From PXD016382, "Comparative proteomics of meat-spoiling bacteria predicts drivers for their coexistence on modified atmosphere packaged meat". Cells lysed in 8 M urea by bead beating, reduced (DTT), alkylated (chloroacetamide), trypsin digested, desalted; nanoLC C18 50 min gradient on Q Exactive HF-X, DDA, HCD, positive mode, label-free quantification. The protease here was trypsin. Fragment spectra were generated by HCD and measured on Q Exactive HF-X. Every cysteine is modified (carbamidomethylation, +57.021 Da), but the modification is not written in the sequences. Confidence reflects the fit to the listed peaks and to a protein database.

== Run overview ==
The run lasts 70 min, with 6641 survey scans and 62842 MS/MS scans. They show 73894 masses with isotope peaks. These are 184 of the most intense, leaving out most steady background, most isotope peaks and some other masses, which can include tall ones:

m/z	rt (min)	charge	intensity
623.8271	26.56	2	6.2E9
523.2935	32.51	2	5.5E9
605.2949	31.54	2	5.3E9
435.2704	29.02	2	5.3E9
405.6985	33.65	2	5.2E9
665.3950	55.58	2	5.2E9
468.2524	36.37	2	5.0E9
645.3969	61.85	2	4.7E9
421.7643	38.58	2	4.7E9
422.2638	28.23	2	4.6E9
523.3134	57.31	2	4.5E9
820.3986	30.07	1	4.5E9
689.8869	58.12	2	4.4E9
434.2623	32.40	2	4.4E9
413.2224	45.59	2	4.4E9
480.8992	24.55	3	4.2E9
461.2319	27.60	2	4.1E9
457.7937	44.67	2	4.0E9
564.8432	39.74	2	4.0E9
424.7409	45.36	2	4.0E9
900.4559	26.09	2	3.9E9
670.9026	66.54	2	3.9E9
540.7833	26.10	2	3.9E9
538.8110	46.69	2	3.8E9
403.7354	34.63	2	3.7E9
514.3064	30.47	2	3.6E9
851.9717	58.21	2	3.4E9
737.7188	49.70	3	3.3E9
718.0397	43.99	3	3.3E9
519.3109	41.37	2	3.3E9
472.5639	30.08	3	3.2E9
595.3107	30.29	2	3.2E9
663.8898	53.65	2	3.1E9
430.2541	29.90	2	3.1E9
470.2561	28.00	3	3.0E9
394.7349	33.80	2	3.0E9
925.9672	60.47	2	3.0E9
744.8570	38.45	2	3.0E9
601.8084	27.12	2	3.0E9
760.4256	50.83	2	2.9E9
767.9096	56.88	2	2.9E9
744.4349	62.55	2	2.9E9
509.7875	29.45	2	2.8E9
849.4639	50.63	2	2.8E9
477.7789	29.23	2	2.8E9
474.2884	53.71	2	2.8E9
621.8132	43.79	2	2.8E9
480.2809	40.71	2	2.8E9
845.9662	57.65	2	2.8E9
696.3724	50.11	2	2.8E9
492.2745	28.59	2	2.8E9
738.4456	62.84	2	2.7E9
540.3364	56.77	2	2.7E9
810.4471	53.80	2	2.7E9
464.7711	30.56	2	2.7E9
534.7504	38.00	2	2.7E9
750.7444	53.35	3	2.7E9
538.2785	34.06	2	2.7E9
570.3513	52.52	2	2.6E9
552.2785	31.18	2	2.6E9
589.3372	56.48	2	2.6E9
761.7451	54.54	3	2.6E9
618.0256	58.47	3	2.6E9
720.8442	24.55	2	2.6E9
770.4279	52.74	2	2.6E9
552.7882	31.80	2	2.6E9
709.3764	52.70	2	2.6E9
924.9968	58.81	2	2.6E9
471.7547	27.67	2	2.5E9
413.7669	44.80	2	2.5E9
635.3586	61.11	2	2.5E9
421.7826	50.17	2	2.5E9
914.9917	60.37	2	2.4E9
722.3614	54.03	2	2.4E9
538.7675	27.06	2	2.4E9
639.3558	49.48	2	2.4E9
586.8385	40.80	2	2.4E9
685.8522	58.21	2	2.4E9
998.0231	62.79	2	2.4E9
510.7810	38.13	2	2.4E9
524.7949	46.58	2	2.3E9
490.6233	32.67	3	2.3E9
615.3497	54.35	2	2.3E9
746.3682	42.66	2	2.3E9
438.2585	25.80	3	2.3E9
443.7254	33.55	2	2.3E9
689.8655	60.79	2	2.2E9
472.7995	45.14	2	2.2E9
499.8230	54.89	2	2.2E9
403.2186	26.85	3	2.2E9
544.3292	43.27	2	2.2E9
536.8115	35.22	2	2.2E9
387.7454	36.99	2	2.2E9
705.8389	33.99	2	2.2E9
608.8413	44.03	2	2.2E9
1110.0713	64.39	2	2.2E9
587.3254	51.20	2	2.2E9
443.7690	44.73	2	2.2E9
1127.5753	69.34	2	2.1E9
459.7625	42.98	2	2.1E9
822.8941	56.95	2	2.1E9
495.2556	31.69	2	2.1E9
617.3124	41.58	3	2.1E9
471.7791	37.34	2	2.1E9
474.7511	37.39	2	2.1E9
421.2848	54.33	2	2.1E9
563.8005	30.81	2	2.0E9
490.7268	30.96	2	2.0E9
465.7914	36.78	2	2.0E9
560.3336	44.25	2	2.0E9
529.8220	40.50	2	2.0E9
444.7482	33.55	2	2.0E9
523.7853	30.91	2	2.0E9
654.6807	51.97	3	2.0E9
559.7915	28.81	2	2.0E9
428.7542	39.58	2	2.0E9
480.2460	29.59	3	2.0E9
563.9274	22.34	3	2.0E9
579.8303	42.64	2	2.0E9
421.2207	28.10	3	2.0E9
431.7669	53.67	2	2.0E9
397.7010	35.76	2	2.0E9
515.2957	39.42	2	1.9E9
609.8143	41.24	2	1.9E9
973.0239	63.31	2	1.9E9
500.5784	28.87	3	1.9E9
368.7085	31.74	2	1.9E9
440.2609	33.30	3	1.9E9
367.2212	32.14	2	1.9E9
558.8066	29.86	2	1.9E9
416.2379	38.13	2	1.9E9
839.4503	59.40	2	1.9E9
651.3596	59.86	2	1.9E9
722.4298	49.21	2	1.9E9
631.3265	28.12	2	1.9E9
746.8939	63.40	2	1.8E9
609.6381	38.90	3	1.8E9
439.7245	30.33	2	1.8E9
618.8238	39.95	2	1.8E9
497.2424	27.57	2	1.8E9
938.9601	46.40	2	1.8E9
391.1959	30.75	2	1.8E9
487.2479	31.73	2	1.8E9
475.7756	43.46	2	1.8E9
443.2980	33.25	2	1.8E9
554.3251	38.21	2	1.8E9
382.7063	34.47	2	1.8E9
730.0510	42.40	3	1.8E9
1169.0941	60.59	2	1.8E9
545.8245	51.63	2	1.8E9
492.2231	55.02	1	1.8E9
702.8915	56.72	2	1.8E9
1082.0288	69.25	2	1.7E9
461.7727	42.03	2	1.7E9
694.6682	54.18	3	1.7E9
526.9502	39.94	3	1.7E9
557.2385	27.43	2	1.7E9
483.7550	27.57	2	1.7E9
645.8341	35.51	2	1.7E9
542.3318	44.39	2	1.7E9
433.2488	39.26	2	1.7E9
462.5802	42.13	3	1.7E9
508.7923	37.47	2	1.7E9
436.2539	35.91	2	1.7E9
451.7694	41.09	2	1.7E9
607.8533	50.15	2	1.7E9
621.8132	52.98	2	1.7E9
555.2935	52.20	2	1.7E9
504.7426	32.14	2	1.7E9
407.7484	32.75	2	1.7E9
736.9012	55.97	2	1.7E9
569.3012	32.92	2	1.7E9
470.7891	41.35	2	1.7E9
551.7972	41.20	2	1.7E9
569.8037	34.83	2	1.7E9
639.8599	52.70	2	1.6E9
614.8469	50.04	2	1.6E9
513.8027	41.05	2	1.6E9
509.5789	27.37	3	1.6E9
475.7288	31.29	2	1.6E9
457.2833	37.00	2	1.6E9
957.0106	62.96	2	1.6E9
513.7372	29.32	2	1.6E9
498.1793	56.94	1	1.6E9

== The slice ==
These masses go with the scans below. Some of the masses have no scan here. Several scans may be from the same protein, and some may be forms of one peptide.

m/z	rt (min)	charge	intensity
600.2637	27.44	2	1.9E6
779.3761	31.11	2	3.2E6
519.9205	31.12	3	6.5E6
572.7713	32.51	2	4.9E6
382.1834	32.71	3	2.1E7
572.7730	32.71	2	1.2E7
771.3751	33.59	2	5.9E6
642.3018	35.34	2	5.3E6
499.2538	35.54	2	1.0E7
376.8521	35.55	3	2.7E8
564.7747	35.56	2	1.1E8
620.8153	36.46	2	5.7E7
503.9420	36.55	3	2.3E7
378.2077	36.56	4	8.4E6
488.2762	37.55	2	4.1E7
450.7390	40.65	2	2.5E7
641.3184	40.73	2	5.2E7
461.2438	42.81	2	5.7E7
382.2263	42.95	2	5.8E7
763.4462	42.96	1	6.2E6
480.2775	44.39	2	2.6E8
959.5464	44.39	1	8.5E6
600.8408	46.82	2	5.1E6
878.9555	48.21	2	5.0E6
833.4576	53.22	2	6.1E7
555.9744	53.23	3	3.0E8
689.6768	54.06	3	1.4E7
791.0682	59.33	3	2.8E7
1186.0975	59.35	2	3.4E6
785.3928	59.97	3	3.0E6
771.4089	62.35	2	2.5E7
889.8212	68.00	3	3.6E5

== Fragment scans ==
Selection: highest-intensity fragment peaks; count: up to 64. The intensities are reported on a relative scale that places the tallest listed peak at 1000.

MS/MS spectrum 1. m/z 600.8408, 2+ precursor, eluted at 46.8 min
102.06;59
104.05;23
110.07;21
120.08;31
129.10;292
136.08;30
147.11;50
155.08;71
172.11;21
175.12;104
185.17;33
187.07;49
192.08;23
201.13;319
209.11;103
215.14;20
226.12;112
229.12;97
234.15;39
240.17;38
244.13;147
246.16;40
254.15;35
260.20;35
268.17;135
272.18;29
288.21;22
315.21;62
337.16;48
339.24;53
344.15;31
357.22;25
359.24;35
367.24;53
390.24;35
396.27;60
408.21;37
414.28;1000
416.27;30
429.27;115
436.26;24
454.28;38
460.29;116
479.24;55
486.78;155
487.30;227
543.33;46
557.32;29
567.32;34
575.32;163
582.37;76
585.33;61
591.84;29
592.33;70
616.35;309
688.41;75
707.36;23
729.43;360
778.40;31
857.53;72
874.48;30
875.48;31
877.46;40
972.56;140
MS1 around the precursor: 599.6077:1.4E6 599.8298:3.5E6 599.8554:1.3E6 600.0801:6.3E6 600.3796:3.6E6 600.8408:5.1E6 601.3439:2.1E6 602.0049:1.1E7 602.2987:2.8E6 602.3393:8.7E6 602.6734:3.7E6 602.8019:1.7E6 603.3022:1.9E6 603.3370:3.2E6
Fragment annotation:
175.12,y1 +R
288.21,y2 +I
416.27,y3 +Q
616.35,y5 +EA
729.43,y6 +L
857.53,y7 +K
429.27,y7²⁺
972.56,y8 +D
486.78,y8²⁺
543.33,y9²⁺ +I
229.12,b2 +DI
344.15,b3 +D
585.33,b5 +KL
567.32,b5-H2O
201.13,a2
591.84,parent-H2O²⁺
592.33,parent-NH3²⁺
357.22,int. IDK
102.06,imm(E)
Candidate: DIDKLEAQIR
Estimated probability: 0.99

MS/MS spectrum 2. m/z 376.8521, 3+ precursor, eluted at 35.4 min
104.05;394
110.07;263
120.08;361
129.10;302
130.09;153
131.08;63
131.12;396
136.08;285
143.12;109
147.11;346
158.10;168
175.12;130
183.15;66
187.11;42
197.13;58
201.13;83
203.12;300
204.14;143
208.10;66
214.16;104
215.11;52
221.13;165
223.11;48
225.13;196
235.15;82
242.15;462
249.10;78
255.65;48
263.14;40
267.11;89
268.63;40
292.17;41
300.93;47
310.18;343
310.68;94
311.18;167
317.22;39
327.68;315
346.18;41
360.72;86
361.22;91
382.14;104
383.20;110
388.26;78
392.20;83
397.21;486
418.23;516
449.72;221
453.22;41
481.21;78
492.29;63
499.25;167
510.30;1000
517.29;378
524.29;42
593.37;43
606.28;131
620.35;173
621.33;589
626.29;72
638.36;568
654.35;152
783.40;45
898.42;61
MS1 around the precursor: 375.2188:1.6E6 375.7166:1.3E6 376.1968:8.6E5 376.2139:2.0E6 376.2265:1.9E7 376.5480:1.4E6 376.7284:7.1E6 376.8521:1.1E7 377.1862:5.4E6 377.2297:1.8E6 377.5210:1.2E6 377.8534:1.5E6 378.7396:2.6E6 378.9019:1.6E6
Fragment annotation:
175.12,y1 +R
418.23,y3 +GW
517.29,y4 +V
654.35,y5 +H
327.68,y5²⁺
783.40,y6 +E
392.20,y6²⁺
898.42,y7 +D
449.72,y7²⁺
499.25,y8²⁺ +V
383.20,y6-H2O²⁺
203.12,a2
382.14,int. DEH
481.21,int. VDEH
104.05,imm(M)
110.07,imm(H)
Candidate: MVDEHVGWR
Estimated probability: 0.99

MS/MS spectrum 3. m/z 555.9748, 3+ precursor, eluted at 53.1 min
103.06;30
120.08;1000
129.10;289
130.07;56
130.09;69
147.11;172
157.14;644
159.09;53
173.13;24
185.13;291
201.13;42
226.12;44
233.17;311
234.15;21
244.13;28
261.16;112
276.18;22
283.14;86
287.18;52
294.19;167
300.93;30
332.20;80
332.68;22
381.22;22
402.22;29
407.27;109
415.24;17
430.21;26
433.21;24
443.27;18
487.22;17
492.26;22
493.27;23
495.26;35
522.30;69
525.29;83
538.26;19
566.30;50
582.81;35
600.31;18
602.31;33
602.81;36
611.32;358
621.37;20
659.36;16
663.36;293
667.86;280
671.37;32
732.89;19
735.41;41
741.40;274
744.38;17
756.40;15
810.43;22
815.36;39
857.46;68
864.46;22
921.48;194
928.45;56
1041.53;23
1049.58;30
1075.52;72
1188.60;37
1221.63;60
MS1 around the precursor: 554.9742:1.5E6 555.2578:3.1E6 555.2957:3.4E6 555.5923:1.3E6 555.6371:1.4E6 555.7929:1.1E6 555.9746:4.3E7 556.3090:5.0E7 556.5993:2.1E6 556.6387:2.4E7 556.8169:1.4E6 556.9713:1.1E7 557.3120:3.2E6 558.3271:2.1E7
Fragment annotation:
147.11,y1 +K
294.19,y2 +F
407.27,y3 +L
522.30,y4 +D
621.37,y5 +V
735.41,y6 +N
864.46,y7 +E
921.48,y8 +G
1049.58,y9 +K
525.29,y9²⁺
582.81,y10²⁺ +D
1221.63,y11 +G
611.32,y11²⁺
667.86,y12²⁺ +L
741.40,y13²⁺ +F
185.13,b2 +AL
332.20,b3 +F
129.10,y1-H2O
130.09,y1-NH3
276.18,y2-H2O
602.31,y11-H2O²⁺
602.81,y11-NH3²⁺
157.14,a2
233.17,int. LF-CO
244.13,int. DK
261.16,int. LF
433.21,int. FLGD
120.08,imm(F)
Candidate: ALFLGDKGENVDLFK
Estimated probability: 0.99
Further peaks fit a co-eluting peptide: LSNKLDWFPANFSK, 3+, precursor 556.30. Ions: b2 201.13, y2 234.15, y3 381.22, b4 443.27, y4 495.26, y5 566.30, y6 663.36, y7 810.43, b7 857.46

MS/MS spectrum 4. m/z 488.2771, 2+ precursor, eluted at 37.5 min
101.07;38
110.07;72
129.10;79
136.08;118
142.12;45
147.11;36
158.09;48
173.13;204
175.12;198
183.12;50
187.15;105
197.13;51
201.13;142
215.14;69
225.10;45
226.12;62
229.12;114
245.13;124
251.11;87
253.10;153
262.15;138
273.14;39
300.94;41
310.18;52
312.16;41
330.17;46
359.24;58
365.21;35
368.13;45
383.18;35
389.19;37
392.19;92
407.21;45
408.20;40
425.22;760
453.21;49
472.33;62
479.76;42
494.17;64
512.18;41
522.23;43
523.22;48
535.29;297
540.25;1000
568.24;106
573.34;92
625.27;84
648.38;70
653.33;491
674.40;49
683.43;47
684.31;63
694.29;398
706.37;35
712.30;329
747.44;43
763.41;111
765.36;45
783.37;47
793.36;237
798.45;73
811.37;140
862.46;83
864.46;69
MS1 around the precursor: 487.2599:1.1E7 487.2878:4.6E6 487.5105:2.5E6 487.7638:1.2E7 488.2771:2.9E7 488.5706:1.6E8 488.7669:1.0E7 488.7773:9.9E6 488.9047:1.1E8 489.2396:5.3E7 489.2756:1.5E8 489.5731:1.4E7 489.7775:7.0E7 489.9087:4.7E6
Fragment annotation:
175.12,y1 +R
359.24,y3 +AL
472.33,y4 +I
310.18,y5²⁺ +M(+15.99)
747.44,y6 +Q
862.46,y7 +D
229.12,b2 +ID
158.09,y1-NH3
683.43,y6-CH4SO
798.45,y7-CH4SO
201.13,a2
479.76,parent-NH3²⁺
101.07,imm(Q)
Candidate: IDQM(+15.99)IALR
Estimated probability: 0.90
Further peaks fit a co-eluting peptide: LTDIPQYK, 2+, precursor 489.28. Ions: y1 147.11, b2 215.14, b3 330.17, y4 535.29, y5 648.38, y6 763.41, y7 864.46

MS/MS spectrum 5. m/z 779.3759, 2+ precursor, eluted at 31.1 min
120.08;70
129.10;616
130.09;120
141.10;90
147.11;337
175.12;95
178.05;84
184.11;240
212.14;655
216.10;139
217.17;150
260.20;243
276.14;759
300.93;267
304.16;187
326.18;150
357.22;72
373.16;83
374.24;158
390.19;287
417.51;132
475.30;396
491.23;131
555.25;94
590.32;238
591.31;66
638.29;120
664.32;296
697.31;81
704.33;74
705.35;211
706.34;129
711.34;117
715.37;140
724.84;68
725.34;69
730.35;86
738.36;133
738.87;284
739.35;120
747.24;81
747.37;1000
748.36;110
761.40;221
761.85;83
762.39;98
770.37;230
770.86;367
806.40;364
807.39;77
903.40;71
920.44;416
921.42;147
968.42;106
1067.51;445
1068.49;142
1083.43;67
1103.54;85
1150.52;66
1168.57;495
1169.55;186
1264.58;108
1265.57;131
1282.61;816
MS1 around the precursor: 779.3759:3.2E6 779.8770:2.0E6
Fragment annotation:
147.11,y1 +K
260.20,y2 +L
374.24,y3 +N
475.30,y4 +T
590.32,y5 +D
705.35,y6 +D
806.40,y7 +T
920.44,y8 +N
1067.51,y9 +F
1168.57,y10 +T
1282.61,y11 +N
276.14,b2 +M(+15.99)K
390.19,b3 +N
491.23,b4 +T
638.29,b5 +F
968.42,b8 +NTD
1083.43,b9 +D
129.10,y1-H2O
130.09,y1-NH3
357.22,y3-NH3
903.40,y8-NH3
1150.52,y10-H2O
1264.58,y11-H2O
1265.57,y11-NH3
212.14,b2-CH4SO
373.16,b3-NH3
697.31,b12-H2O²⁺
747.37,parent-CH4SO²⁺
770.37,parent-H2O²⁺
770.86,parent-NH3²⁺
216.10,int. NT
120.08,imm(F)
Candidate: M(+15.99)KNTFNTDDTNLK
Estimated probability: 0.99

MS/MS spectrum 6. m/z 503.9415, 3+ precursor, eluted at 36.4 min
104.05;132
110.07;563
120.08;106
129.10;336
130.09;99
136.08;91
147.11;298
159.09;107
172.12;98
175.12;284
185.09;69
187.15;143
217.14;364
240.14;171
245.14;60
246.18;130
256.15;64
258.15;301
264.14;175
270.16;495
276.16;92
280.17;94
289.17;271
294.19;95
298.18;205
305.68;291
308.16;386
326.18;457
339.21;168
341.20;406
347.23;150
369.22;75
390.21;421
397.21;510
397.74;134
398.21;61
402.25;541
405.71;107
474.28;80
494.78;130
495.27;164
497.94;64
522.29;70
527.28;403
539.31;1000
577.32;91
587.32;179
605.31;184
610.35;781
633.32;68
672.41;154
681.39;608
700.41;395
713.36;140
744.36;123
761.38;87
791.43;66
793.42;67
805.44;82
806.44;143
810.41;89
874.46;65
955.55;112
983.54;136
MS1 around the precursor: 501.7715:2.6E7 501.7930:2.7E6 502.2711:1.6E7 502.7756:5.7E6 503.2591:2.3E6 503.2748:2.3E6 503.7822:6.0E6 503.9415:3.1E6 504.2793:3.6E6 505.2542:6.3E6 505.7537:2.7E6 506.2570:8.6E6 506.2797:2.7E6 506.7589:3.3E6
Fragment annotation:
175.12,y1 +R
390.21,y4 +SAG
527.28,y5 +H
264.14,y5²⁺
713.36,y6 +W
810.41,y7 +P
405.71,y7²⁺
587.32,b5
700.41,b6 +L
983.54,b8 +PW
672.41,a6
955.55,a8
497.94,parent-H2O³⁺
298.18,int. SLP
110.07,imm(H)
159.09,imm(W)
Candidate: LRTESLPWHSAGR
Estimated probability: 0.99

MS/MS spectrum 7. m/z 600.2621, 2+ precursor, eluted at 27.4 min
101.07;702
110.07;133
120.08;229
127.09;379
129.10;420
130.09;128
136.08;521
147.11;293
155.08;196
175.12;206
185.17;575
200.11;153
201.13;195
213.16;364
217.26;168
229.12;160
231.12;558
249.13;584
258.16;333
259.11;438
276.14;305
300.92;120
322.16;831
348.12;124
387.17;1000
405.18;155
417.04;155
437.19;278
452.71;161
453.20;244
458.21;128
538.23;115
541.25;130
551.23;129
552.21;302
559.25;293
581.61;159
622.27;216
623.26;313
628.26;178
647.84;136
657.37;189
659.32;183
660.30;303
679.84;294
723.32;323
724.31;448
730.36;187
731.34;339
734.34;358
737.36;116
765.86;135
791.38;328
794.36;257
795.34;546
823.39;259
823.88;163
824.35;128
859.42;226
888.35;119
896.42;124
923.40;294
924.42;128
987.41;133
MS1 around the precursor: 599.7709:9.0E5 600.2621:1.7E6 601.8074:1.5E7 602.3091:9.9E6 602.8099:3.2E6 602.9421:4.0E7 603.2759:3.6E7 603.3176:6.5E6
Fragment annotation:
175.12,y1 +R
322.16,y2 +M(+15.99)
437.19,y3 +N(+0.98)
552.21,y4 +D
623.26,y5 +A
724.31,y6 +T
795.34,y7 +A
923.40,y8 +Q
405.18,b3 +EFQ
258.16,y2-CH4SO
660.30,y6-CH4SO
731.34,y7-CH4SO
453.20,y8-H2O²⁺
259.11,b2-H2O
387.17,b3-H2O
458.21,b4-H2O
559.25,b5-H2O
249.13,a2
101.07,imm(Q)
120.08,imm(F)
Candidate: EFQATADN(+0.98)M(+15.99)R
Estimated probability: 0.99

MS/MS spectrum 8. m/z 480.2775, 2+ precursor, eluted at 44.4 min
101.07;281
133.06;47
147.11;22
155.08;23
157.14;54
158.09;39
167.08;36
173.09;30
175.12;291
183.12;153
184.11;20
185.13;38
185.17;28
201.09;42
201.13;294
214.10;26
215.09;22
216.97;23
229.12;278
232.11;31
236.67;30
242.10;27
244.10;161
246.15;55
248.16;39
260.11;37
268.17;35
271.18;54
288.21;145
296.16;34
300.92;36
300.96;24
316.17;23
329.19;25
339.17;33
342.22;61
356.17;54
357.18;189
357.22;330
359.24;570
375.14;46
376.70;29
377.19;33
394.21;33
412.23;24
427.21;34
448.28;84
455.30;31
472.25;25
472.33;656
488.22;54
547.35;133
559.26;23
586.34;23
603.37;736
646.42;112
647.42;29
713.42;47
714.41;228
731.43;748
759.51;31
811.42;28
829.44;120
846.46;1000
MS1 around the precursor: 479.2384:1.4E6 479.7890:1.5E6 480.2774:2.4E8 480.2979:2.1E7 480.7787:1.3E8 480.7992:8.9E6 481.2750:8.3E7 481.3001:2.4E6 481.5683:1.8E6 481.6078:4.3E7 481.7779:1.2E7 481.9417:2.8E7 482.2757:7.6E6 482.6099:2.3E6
Relative to scan 4, this peptide measures about 16.00 Da lighter. Recurring here: scan 4's b2, y1, y3 and y4. Shifted by that mass: that scan's y6 to 731.43, y7 to 846.46.
Fragment annotation:
175.12,y1 +R
288.21,y2 +L
359.24,y3 +A
472.33,y4 +I
236.67,y4²⁺
603.37,y5 +M
731.43,y6 +Q
846.46,y7 +D
229.12,b2 +ID
357.18,b3 +Q
488.22,b4 +M
158.09,y1-NH3
271.18,y2-NH3
342.22,y3-NH3
455.30,y4-NH3
586.34,y5-NH3
714.41,y6-NH3
829.44,y7-NH3
339.17,b3-H2O
201.13,a2
329.19,a3
157.14,int. IA-CO
185.13,int. IA
232.11,int. QM-CO
244.10,int. DQ
260.11,int. QM
316.17,int. MIA
375.14,int. DQM
101.07,imm(Q)
Candidate: IDQMIALR
Estimated probability: 0.99

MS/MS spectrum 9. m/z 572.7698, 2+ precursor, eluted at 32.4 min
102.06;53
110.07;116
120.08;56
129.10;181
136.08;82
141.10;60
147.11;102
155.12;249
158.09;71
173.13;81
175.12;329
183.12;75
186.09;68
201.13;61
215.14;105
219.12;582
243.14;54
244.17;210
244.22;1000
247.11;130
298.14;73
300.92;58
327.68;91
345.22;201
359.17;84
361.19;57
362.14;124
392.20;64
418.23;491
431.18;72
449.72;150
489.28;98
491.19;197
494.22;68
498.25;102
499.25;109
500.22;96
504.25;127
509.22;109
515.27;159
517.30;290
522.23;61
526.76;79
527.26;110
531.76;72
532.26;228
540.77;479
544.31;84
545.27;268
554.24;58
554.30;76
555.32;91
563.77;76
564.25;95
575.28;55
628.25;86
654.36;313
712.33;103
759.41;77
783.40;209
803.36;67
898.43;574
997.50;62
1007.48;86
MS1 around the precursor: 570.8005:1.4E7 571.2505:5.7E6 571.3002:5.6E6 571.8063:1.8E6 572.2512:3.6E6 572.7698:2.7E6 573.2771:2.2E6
Relative to scan 2, this peptide measures about 15.99 Da heavier. Recurring here: scan 2's y4, y5, y5²⁺, y6, y6²⁺, y7, y7²⁺ and y8²⁺.
Fragment annotation:
175.12,y1 +R
418.23,y3 +GW
517.30,y4 +V
654.36,y5 +H
327.68,y5²⁺
783.40,y6 +E
392.20,y6²⁺
898.43,y7 +D
449.72,y7²⁺
997.50,y8 +V
499.25,y8²⁺
247.11,b2 +M(+15.99)V
362.14,b3 +D
491.19,b4 +E
628.25,b5 +H
158.09,y1-NH3
183.12,b2-CH4SO
298.14,b3-CH4SO
219.12,a2
540.77,parent-CH4SO²⁺
563.77,parent-H2O²⁺
564.25,parent-NH3²⁺
102.06,imm(E)
110.07,imm(H)
Candidate: M(+15.99)VDEHVGWR
Estimated probability: 0.99

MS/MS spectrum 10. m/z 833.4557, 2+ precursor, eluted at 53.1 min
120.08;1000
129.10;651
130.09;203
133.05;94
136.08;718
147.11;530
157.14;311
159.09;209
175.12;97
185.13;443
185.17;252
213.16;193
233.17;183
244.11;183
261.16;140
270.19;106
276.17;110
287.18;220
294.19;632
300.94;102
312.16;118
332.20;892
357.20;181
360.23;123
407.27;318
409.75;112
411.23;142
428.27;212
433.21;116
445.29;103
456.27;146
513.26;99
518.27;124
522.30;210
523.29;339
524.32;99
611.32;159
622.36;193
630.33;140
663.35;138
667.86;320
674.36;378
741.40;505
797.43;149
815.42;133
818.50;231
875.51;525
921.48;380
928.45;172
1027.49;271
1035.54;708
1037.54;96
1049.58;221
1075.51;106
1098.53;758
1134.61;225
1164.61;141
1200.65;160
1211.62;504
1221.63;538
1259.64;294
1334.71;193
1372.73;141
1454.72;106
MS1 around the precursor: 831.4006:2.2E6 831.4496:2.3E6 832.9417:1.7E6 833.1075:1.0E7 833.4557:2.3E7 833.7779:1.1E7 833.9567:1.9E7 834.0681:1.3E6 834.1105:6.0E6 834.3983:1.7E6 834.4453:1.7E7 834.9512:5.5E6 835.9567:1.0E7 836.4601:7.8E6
The same neutral mass as scan 3, at another charge and at about the same time. Shared peaks include that scan's y3, y4, y8, y9, y11, y11²⁺, y12²⁺ and y13²⁺.
Fragment annotation:
147.11,y1 +K
294.19,y2 +F
407.27,y3 +L
522.30,y4 +D
921.48,y8
1049.58,y9 +K
1164.61,y10 +D
1221.63,y11 +G
611.32,y11²⁺
1334.71,y12 +L
667.86,y12²⁺
741.40,y13²⁺ +F
185.13,b2 +AL
332.20,b3 +F
445.29,b4 +L
1259.64,b12
630.33,b12²⁺
1372.73,b13 +L
129.10,y1-H2O
130.09,y1-NH3
276.17,y2-H2O
157.14,a2
233.17,int. LF-CO
261.16,int. LF
433.21,int. FLGD
120.08,imm(F)
Candidate: ALFLGDKGENVDLFK
Estimated probability: 0.99

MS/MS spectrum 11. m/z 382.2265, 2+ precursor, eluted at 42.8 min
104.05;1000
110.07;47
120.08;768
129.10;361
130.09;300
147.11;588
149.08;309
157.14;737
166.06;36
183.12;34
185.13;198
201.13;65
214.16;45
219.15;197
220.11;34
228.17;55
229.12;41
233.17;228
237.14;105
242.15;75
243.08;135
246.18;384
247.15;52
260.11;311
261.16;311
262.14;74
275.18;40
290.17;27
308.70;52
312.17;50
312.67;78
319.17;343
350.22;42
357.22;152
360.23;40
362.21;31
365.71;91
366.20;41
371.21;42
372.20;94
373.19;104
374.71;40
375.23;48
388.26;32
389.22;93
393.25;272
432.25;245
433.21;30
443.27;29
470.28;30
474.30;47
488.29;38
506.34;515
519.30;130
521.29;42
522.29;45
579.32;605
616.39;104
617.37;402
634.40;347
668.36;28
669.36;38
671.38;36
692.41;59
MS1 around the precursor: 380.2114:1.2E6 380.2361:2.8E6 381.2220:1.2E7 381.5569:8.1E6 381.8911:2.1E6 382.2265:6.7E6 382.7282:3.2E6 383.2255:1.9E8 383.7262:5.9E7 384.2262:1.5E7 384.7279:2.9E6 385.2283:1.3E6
Compared with scan 10, the neutral mass is about 902.46 Da lighter. Recurring here: that scan's b2 and y1. Shifted by that mass, divided by the ion's charge: scan 10's y11 to 319.17 (y3 here), y12 to 432.25 (y4 here), y13²⁺ to 290.17 (y5²⁺ here).
Fragment annotation:
147.11,y1 +K
262.14,y2 +D
319.17,y3 +G
432.25,y4 +L
579.32,y5 +F
290.17,y5²⁺
692.41,y6 +L
185.13,b2 +AL
129.10,y1-H2O
130.09,y1-NH3
157.14,a2
433.21,int. FLGD
120.08,imm(F)
Candidate: ALFLGDK
Estimated probability: 0.99
Further peaks fit a co-eluting peptide: VHLGNFVEVK, 3+, precursor 381.22. Ions: b2 237.14, y2 246.18, b3 350.22, y3 375.23, y4 474.30, b5 521.29, b6 668.36

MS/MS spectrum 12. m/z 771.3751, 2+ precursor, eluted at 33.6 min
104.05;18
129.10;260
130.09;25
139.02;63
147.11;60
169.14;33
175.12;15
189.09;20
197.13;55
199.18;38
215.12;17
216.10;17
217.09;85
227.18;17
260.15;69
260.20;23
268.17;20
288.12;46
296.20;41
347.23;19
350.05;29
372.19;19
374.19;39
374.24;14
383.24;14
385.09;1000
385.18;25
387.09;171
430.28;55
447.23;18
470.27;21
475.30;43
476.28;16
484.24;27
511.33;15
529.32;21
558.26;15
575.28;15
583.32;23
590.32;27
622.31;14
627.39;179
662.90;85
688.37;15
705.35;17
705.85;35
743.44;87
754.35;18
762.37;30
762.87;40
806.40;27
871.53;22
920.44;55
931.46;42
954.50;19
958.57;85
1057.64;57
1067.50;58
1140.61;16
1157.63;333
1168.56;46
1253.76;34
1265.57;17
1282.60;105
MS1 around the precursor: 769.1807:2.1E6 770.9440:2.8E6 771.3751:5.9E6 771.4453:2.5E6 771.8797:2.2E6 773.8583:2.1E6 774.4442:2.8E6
Compared with scan 5, this peptide measures about 16.00 Da lighter. The peaks in common include that scan's y4, y5, y6, y7, y8, y9, y10 and y11. Shifted by that mass: that scan's b2 to 260.15, b3 to 374.19.
Fragment annotation:
147.11,y1 +K
260.20,y2 +L
374.24,y3 +N
475.30,y4 +T
590.32,y5 +D
705.35,y6 +D
806.40,y7 +T
920.44,y8 +N
1067.50,y9 +F
1168.56,y10 +T
1282.60,y11 +N
705.85,y12²⁺ +K
260.15,b2 +MK
374.19,b3 +N
622.31,b5 +TF
129.10,y1-H2O
130.09,y1-NH3
1265.57,y11-NH3
762.37,parent-H2O²⁺
762.87,parent-NH3²⁺
104.05,imm(M)
Candidate: MKNTFNTDDTNLK
Estimated probability: 0.99
Further peaks fit a co-eluting peptide: SEAPVVSKPAVETVK, 2+, precursor 770.94. Ions: b2 217.09, b3 288.12, y3 347.23, b5 484.24, b6 583.32, y7 743.44, y8 871.53, y9 958.57, y10 1057.64, y12 1253.76

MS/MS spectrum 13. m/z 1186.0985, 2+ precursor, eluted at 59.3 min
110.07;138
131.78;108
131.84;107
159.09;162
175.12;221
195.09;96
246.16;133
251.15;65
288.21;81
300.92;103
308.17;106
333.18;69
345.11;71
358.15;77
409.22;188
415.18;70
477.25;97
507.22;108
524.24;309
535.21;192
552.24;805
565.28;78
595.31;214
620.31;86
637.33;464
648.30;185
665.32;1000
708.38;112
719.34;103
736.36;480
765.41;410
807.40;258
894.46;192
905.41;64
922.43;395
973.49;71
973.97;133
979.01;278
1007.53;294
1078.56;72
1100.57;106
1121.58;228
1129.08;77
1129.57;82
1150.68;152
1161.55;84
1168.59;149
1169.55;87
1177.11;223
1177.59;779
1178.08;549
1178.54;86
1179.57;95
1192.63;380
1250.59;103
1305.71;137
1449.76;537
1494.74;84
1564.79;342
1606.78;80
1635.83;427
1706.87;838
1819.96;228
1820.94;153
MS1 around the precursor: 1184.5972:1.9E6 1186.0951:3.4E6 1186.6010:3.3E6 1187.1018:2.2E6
Fragment annotation:
175.12,y1 +R
246.16,y2 +A
409.22,y3 +Y
595.31,y4 +W
765.41,y6 +GL
894.46,y7 +E
1121.58,y9 +NL
1192.63,y10 +A
1305.71,y11 +I
1449.76,y13 +GS
1564.79,y14 +D
1635.83,y15 +A
1706.87,y16 +A
1819.96,y17 +I
979.01,y18²⁺ +H
1100.57,y20²⁺ +WG
1129.08,y21²⁺ +G
358.15,b3 +NGW
415.18,b4 +G
552.24,b5 +H
665.32,b6 +I
736.36,b7 +A
807.40,b8 +A
922.43,b9 +D
1179.57,b12 +GSI
1250.59,b13 +A
1606.78,b16 +NLE
535.21,b5-NH3
648.30,b6-NH3
719.34,b7-NH3
905.41,b9-NH3
1161.55,b12-H2O
524.24,a5
637.33,a6
1177.59,parent-NH3²⁺
195.09,int. GH
251.15,int. HI
308.17,int. GHI
110.07,imm(H)
159.09,imm(W)
Candidate: NGWGHIAADGSIANLEGLWYAR
Estimated probability: 0.99

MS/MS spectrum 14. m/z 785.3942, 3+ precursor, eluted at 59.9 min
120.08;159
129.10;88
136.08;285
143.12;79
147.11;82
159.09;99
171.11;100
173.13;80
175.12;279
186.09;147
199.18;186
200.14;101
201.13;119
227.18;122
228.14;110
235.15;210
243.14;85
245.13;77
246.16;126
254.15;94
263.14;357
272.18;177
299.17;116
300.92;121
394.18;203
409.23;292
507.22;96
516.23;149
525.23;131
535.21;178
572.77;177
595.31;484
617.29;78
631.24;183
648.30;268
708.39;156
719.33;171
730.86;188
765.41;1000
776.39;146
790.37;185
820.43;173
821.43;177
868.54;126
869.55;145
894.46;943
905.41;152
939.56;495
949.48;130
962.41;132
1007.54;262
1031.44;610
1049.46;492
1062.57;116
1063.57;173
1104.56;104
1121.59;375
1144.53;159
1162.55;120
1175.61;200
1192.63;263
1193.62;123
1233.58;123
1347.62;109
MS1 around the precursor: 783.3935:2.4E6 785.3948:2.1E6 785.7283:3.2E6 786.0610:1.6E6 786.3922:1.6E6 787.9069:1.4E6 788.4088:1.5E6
Compared with scan 13, the neutral mass is about 17.02 Da lighter. Shared peaks include that scan's y1, y2, y3, y4, y6, y7, y9 and y10. Moved by the same mass: scan 13's b5 to 535.21, b6 to 648.30, b7 to 719.33, b8 to 790.37, b9 to 905.41.
Fragment annotation:
175.12,y1 +R
246.16,y2 +A
409.23,y3 +Y
595.31,y4 +W
708.39,y5 +L
765.41,y6 +G
894.46,y7 +E
1007.54,y8 +L
1121.59,y9 +N
1192.63,y10 +A
535.21,b5
648.30,b6 +I
719.33,b7 +A
790.37,b8 +A
905.41,b9 +D
962.41,b10 +G
1049.46,b11 +S
525.23,b11²⁺
1162.55,b12 +I
1233.58,b13 +A
617.29,b13²⁺
1347.62,b14 +N
730.86,b15²⁺ +L
1104.56,y9-NH3
1175.61,y10-NH3
1031.44,b11-H2O
516.23,b11-H2O²⁺
1144.53,b12-H2O
572.77,b12-H2O²⁺
507.22,a5
143.12,int. GL-CO
171.11,int. GL
173.13,int. SI-CO
186.09,int. AN
200.14,int. NL-CO
201.13,int. SI
228.14,int. NL
243.14,int. LE
299.17,int. IAN
136.08,imm(Y)
159.09,imm(W)
Candidate: N(-17.03)GWGHIAADGSIANLEGLWYAR
Estimated probability: 0.70

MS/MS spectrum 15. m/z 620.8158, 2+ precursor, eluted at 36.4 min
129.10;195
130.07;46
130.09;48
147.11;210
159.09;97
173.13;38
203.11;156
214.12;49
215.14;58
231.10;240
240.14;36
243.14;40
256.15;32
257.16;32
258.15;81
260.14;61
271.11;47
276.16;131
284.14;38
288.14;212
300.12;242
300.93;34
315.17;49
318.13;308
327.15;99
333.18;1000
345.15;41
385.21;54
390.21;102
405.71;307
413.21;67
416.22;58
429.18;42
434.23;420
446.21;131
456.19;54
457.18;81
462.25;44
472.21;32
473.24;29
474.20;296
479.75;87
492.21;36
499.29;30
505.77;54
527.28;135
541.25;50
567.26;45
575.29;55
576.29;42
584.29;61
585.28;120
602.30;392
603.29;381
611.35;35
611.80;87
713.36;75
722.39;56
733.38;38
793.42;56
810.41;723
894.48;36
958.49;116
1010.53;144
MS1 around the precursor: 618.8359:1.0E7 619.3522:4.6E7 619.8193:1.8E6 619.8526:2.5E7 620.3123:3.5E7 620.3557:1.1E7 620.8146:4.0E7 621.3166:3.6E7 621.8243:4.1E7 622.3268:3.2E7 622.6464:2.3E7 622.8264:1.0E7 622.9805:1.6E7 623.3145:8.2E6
Compared with scan 6, the neutral mass is about 269.19 Da lighter. Recurring here: that scan's y4, y5, y6, y7 and y7²⁺. Moved by the same mass: scan 6's b5 to 318.13 (b3 here).
Fragment annotation:
390.21,y4
527.28,y5 +H
713.36,y6 +W
810.41,y7 +P
405.71,y7²⁺
462.25,y8²⁺ +L
1010.53,y9 +S
505.77,y9²⁺
231.10,b2 +TE
318.13,b3 +S
300.12,b3-H2O
413.21,b4-H2O
203.11,a2
611.80,parent-H2O²⁺
159.09,imm(W)
Candidate: TESLPWHSAGR
Estimated probability: 0.99

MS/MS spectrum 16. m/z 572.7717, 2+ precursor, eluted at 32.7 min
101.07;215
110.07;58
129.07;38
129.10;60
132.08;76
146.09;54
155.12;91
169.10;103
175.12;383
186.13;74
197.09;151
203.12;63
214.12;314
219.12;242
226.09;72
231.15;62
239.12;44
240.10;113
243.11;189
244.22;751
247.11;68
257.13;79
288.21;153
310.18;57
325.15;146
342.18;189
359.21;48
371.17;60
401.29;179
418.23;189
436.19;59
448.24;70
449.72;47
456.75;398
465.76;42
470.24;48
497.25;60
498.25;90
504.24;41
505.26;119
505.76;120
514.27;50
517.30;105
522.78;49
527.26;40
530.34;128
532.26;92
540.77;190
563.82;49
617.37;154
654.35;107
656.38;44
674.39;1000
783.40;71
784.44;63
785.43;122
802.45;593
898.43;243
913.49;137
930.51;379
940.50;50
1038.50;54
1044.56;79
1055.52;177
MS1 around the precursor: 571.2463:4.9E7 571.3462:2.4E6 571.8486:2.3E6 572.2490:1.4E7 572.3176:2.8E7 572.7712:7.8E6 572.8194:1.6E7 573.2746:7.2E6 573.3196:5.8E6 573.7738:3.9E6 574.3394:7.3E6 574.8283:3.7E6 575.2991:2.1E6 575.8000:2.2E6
Same precursor as scan 9 and at about the same time. Recurring here: that scan's b2, y1, y3, y4, y5, y6, y7 and y7²⁺.
Fragment annotation:
175.12,y1 +R
418.23,y3 +GW
517.30,y4 +V
654.35,y5 +H
783.40,y6 +E
898.43,y7 +D
449.72,y7²⁺
247.11,b2 +M(+15.99)V
219.12,a2
540.77,parent-CH4SO²⁺
110.07,imm(H)
Candidate: M(+15.99)VDEHVGWR
Estimated probability: 0.99
Further peaks fit a co-eluting peptide: VNQQGSELIR, 2+, precursor 572.32. Ions: b2 214.12, y2 288.21, b3 342.18, y3 401.29, b4 470.24, b5 527.26, y4 530.34, y5 617.37, y6 674.39, y7 802.45, y8 930.51, y9 1044.56

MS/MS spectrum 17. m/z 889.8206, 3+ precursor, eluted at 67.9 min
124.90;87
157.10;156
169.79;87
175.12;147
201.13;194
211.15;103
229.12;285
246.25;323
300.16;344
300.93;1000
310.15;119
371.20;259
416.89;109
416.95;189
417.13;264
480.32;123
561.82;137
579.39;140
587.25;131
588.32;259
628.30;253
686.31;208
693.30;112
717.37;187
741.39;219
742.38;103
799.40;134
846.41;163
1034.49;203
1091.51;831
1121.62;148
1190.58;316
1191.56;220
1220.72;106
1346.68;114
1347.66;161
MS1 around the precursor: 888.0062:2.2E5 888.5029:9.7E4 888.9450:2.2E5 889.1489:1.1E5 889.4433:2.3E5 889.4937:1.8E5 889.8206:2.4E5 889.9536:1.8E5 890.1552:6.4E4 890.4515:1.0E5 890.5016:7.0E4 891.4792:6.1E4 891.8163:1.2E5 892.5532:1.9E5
Fragment annotation:
175.12,y1 +R
588.32,y5
717.37,y6 +E
846.41,y7 +E
1034.49,y9 +ST
1091.51,y10 +G
1190.58,y11 +V
1346.68,y13 +GV
229.12,b2 +DL
300.16,b3 +A
371.20,b4 +A
628.30,b6 +QE
741.39,b7 +I
1121.62,b11
1220.72,b12 +V
201.13,a2
157.10,int. GV
211.15,int. IP
480.32,int. PILGV
579.39,int. PILGVV
Candidate: DLAAQEIPILGVVGVVGSTEEGQIDR picked at isotope +2
Estimated probability: 0.99

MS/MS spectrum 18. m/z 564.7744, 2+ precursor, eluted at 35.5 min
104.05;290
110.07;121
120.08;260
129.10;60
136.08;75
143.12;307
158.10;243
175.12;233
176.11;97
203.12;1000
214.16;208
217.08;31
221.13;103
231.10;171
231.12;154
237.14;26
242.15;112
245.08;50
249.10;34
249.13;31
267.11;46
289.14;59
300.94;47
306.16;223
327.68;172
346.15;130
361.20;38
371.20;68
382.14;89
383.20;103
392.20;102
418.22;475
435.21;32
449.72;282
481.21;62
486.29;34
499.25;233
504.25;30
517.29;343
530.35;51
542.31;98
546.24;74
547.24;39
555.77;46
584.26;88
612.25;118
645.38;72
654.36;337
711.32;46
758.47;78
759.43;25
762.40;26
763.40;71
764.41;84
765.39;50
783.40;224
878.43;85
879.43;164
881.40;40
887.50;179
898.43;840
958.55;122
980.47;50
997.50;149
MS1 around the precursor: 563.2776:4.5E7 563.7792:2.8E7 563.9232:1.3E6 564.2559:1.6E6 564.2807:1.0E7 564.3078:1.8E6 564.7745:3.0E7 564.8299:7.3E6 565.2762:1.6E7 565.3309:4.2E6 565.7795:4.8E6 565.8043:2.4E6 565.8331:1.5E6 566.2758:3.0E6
Same neutral mass as scan 2, in a different charge state and at about the same time. Recurring here: that scan's y4, y5, y5²⁺, y6, y6²⁺, y7, y7²⁺ and y8²⁺.
Fragment annotation:
175.12,y1 +R
361.20,y2 +W
418.22,y3 +G
517.29,y4 +V
654.36,y5 +H
327.68,y5²⁺
783.40,y6 +E
392.20,y6²⁺
898.43,y7 +D
449.72,y7²⁺
997.50,y8 +V
499.25,y8²⁺
231.12,b2 +MV
346.15,b3 +D
612.25,b5 +EH
711.32,b6 +V
765.39,y6-H2O
383.20,y6-H2O²⁺
881.40,y7-NH3
980.47,y8-NH3
203.12,a2
584.26,a5
555.77,parent-H2O²⁺
217.08,int. DE-CO
237.14,int. HV
245.08,int. DE
249.10,int. EH-H2O
267.11,int. EH
382.14,int. DEH
481.21,int. VDEH
104.05,imm(M)
110.07,imm(H)
Candidate: MVDEHVGWR
Estimated probability: 0.99

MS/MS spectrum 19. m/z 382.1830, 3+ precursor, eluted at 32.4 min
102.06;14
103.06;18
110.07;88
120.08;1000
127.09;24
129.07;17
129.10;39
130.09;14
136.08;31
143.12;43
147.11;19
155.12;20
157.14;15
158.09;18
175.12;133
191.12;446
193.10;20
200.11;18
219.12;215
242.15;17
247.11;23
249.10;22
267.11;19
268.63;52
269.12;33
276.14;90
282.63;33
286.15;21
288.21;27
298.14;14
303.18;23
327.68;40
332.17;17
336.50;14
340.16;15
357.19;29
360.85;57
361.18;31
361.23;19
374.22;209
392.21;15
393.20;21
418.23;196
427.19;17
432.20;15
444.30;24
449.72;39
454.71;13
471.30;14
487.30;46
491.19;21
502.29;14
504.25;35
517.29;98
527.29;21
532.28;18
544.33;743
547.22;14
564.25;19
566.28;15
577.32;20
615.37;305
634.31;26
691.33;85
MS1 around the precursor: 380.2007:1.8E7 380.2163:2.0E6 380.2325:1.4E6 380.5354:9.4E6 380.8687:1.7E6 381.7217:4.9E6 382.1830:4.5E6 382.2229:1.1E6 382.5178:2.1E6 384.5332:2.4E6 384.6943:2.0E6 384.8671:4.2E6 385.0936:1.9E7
The same neutral mass as scan 16, in a different charge state and at about the same time. The peaks in common include scan 16's b2, y1, y3, y4 and y7²⁺.
Fragment annotation:
175.12,y1 +R
418.23,y3 +GW
517.29,y4 +V
327.68,y5²⁺ +H
392.21,y6²⁺ +E
449.72,y7²⁺ +D
247.11,b2 +M(+15.99)V
158.09,y1-NH3
298.14,b3-CH4SO
427.19,b4-CH4SO
564.25,b5-CH4SO
219.12,a2
360.85,parent-CH4SO³⁺
102.06,imm(E)
110.07,imm(H)
Candidate: M(+15.99)VDEHVGWR
Estimated probability: 0.99
Further peaks fit a co-eluting peptide: FAGIAQR, 2+, precursor 381.72. Ions: b3 276.14, y2 303.18, y3 374.22, y4 487.30, y5 544.33, y6 615.37

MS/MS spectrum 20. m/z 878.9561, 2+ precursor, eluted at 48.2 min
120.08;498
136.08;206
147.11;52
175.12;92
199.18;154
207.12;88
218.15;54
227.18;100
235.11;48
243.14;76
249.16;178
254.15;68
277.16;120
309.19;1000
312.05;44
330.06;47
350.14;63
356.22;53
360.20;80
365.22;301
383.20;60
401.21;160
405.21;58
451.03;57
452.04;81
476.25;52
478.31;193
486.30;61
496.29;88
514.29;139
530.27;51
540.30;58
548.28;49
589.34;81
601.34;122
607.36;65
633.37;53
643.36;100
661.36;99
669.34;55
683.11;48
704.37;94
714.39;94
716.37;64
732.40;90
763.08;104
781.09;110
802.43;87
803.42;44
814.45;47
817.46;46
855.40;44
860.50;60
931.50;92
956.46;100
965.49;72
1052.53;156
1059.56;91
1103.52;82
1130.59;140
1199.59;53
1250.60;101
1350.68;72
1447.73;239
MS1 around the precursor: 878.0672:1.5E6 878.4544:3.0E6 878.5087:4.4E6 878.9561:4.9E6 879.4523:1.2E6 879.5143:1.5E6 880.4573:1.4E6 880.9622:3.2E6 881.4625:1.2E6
Fragment annotation: no ion series assigned
Candidate: unassigned

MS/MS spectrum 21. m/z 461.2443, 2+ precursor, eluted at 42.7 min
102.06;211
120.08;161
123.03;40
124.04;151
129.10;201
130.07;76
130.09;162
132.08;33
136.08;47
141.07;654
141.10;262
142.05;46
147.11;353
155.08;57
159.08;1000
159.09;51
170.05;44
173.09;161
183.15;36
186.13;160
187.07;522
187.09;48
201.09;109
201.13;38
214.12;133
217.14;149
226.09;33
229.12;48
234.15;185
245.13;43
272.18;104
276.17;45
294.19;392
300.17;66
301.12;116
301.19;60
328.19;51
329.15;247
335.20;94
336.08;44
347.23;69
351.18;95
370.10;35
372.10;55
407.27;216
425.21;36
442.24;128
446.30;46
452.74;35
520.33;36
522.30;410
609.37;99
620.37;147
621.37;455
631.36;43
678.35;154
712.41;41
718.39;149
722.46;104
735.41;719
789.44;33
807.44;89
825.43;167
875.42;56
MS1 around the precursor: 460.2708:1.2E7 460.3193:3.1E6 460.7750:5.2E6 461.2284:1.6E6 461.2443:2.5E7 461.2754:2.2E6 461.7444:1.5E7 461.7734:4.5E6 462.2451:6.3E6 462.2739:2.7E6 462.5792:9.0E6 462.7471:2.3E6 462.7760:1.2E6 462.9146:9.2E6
Relative to scan 10, the neutral mass is about 744.42 Da lighter. Shared peaks include scan 10's y1, y2, y3 and y4.
Fragment annotation:
147.11,y1 +K
294.19,y2 +F
407.27,y3 +L
522.30,y4 +D
621.37,y5 +V
735.41,y6 +N
187.07,b2 +GE
301.12,b3 +N
129.10,y1-H2O
130.09,y1-NH3
276.17,y2-H2O
718.39,y6-NH3
159.08,a2
186.13,int. NV-CO
201.13,int. DL-CO
214.12,int. NV
229.12,int. DL
328.19,int. VDL
329.15,int. NVD
442.24,int. NVDL
102.06,imm(E)
120.08,imm(F)
Candidate: GENVDLFK
Estimated probability: 0.99
Further peaks fit a co-eluting peptide: AEIYVLSK, 2+, precursor 461.77. Ions: b2 201.09, y2 234.15, y3 347.23, y4 446.30, y5 609.37, y6 722.46

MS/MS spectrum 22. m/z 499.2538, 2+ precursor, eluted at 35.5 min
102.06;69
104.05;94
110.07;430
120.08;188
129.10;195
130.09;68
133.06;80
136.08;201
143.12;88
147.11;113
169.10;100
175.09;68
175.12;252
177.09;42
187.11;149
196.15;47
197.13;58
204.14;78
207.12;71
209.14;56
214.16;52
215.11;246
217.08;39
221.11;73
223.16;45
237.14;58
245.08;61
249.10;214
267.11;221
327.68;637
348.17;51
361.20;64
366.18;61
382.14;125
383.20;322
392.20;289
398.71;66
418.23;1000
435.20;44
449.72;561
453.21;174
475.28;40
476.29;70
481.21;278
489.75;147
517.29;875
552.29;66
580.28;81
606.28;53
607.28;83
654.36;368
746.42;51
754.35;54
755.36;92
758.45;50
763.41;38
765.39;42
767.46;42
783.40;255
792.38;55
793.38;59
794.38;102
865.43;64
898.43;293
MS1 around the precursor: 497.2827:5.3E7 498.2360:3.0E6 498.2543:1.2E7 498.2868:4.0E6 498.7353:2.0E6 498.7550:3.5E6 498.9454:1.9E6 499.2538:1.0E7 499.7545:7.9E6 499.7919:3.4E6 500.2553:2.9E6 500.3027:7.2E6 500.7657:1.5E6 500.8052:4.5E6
Compared with scan 18, the neutral mass is about 131.04 Da lighter. Recurring here: scan 18's y3, y4, y5, y5²⁺, y6, y6²⁺, y7 and y7²⁺. Moved by the same mass: that scan's b3 to 215.11 (b2 here), b5 to 481.21 (b4 here), b6 to 580.28 (b5 here).
Fragment annotation:
175.12,y1 +R
418.23,y3 +GW
517.29,y4 +V
654.36,y5 +H
327.68,y5²⁺
783.40,y6 +E
392.20,y6²⁺
898.43,y7 +D
449.72,y7²⁺
215.11,b2 +VD
481.21,b4 +EH
580.28,b5 +V
765.39,y6-H2O
383.20,y6-H2O²⁺
187.11,a2
453.21,a4
552.29,a5
209.14,int. HV-CO
217.08,int. DE-CO
237.14,int. HV
245.08,int. DE
249.10,int. EH-H2O
267.11,int. EH
348.17,int. EHV-H2O
366.18,int. EHV
382.14,int. DEH
102.06,imm(E)
110.07,imm(H)
Candidate: VDEHVGWR
Estimated probability: 0.99

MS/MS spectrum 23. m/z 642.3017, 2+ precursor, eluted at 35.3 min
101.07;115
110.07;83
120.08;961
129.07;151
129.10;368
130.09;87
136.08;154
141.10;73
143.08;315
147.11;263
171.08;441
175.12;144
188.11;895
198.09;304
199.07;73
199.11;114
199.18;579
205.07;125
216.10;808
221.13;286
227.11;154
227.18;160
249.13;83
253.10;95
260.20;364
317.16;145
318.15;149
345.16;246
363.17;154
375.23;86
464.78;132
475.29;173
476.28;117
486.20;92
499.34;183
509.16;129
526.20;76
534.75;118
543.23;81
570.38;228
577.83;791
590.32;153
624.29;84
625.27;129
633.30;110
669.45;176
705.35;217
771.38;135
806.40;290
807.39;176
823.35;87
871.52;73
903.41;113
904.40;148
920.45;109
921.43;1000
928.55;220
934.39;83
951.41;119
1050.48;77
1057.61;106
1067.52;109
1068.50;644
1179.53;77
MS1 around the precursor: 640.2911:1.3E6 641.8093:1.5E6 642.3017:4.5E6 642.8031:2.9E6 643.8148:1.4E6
Relative to scan 12, this peptide measures about 258.15 Da lighter. Shared peaks include scan 12's y1, y2, y4, y5, y6 and y7.
Fragment annotation:
147.11,y1 +K
260.20,y2 +L
475.29,y4 +TN
590.32,y5 +D
705.35,y6 +D
806.40,y7 +T
921.43,y8 +N(+0.98)
1068.50,y9 +F
534.75,y9²⁺
216.10,b2 +NT
363.17,b3 +F
129.10,y1-H2O
130.09,y1-NH3
903.41,y8-H2O
904.40,y8-NH3
1050.48,y9-H2O
198.09,b2-H2O
199.07,b2-NH3
345.16,b3-H2O
188.11,a2
633.30,parent-H2O²⁺
221.13,int. TF-CO
249.13,int. TF
120.08,imm(F)
Candidate: NTFN(+0.98)TDDTNLK
Estimated probability: 0.95

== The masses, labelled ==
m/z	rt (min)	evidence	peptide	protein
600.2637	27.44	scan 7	EFQATADN(+0.98)M(+15.99)R	tdc
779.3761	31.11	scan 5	M(+15.99)KNTFNTDDTNLK	tdc
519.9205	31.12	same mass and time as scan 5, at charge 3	M(+15.99)KNTFNTDDTNLK	tdc
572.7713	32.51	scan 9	M(+15.99)VDEHVGWR	tdc
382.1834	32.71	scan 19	M(+15.99)VDEHVGWR	tdc
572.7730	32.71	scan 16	M(+15.99)VDEHVGWR	tdc
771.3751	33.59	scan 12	MKNTFNTDDTNLK	tdc
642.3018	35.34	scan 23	NTFN(+0.98)TDDTNLK	tdc
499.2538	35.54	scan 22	VDEHVGWR	tdc
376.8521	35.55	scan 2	MVDEHVGWR	tdc
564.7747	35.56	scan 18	MVDEHVGWR	tdc
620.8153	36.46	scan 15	TESLPWHSAGR	tdc
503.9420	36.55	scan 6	LRTESLPWHSAGR	tdc
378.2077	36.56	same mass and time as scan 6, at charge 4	LRTESLPWHSAGR	tdc
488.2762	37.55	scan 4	IDQM(+15.99)IALR	tdc
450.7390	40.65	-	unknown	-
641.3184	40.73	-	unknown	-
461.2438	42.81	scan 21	GENVDLFK	tdc
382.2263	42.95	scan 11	ALFLGDK	tdc
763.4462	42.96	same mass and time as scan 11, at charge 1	ALFLGDK	tdc
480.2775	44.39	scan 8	IDQMIALR	tdc
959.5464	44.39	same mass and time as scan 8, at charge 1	IDQMIALR	tdc
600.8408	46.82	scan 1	DIDKLEAQIR	tdc
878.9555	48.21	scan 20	unknown	-
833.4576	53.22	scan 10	ALFLGDKGENVDLFK	tdc
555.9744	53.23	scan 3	ALFLGDKGENVDLFK	tdc
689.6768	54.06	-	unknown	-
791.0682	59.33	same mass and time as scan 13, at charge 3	NGWGHIAADGSIANLEGLWYAR	tdc
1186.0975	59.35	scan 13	NGWGHIAADGSIANLEGLWYAR	tdc
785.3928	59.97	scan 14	N(-17.03)GWGHIAADGSIANLEGLWYAR (uncertain)	tdc, if the peptide is right
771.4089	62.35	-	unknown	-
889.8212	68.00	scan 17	DLAAQEIPILGVVGVVGSTEEGQIDR picked at isotope +2	tdc

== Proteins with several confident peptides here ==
- Scans 1, 2, 3, 4, 5, 6, 7, 8, 9, 10, 11, 12, 13, 15, 16, 17, 18, 19, 21, 22 and 23: 14 peptides of Tyrosine decarboxylase (tdc, A0AAW9K3Z8). These scans cover residues 1-28, 34-42, 62-71, 81-93, 148-169 and 269-312 of its 618 residues. Scan 14 may belong here too.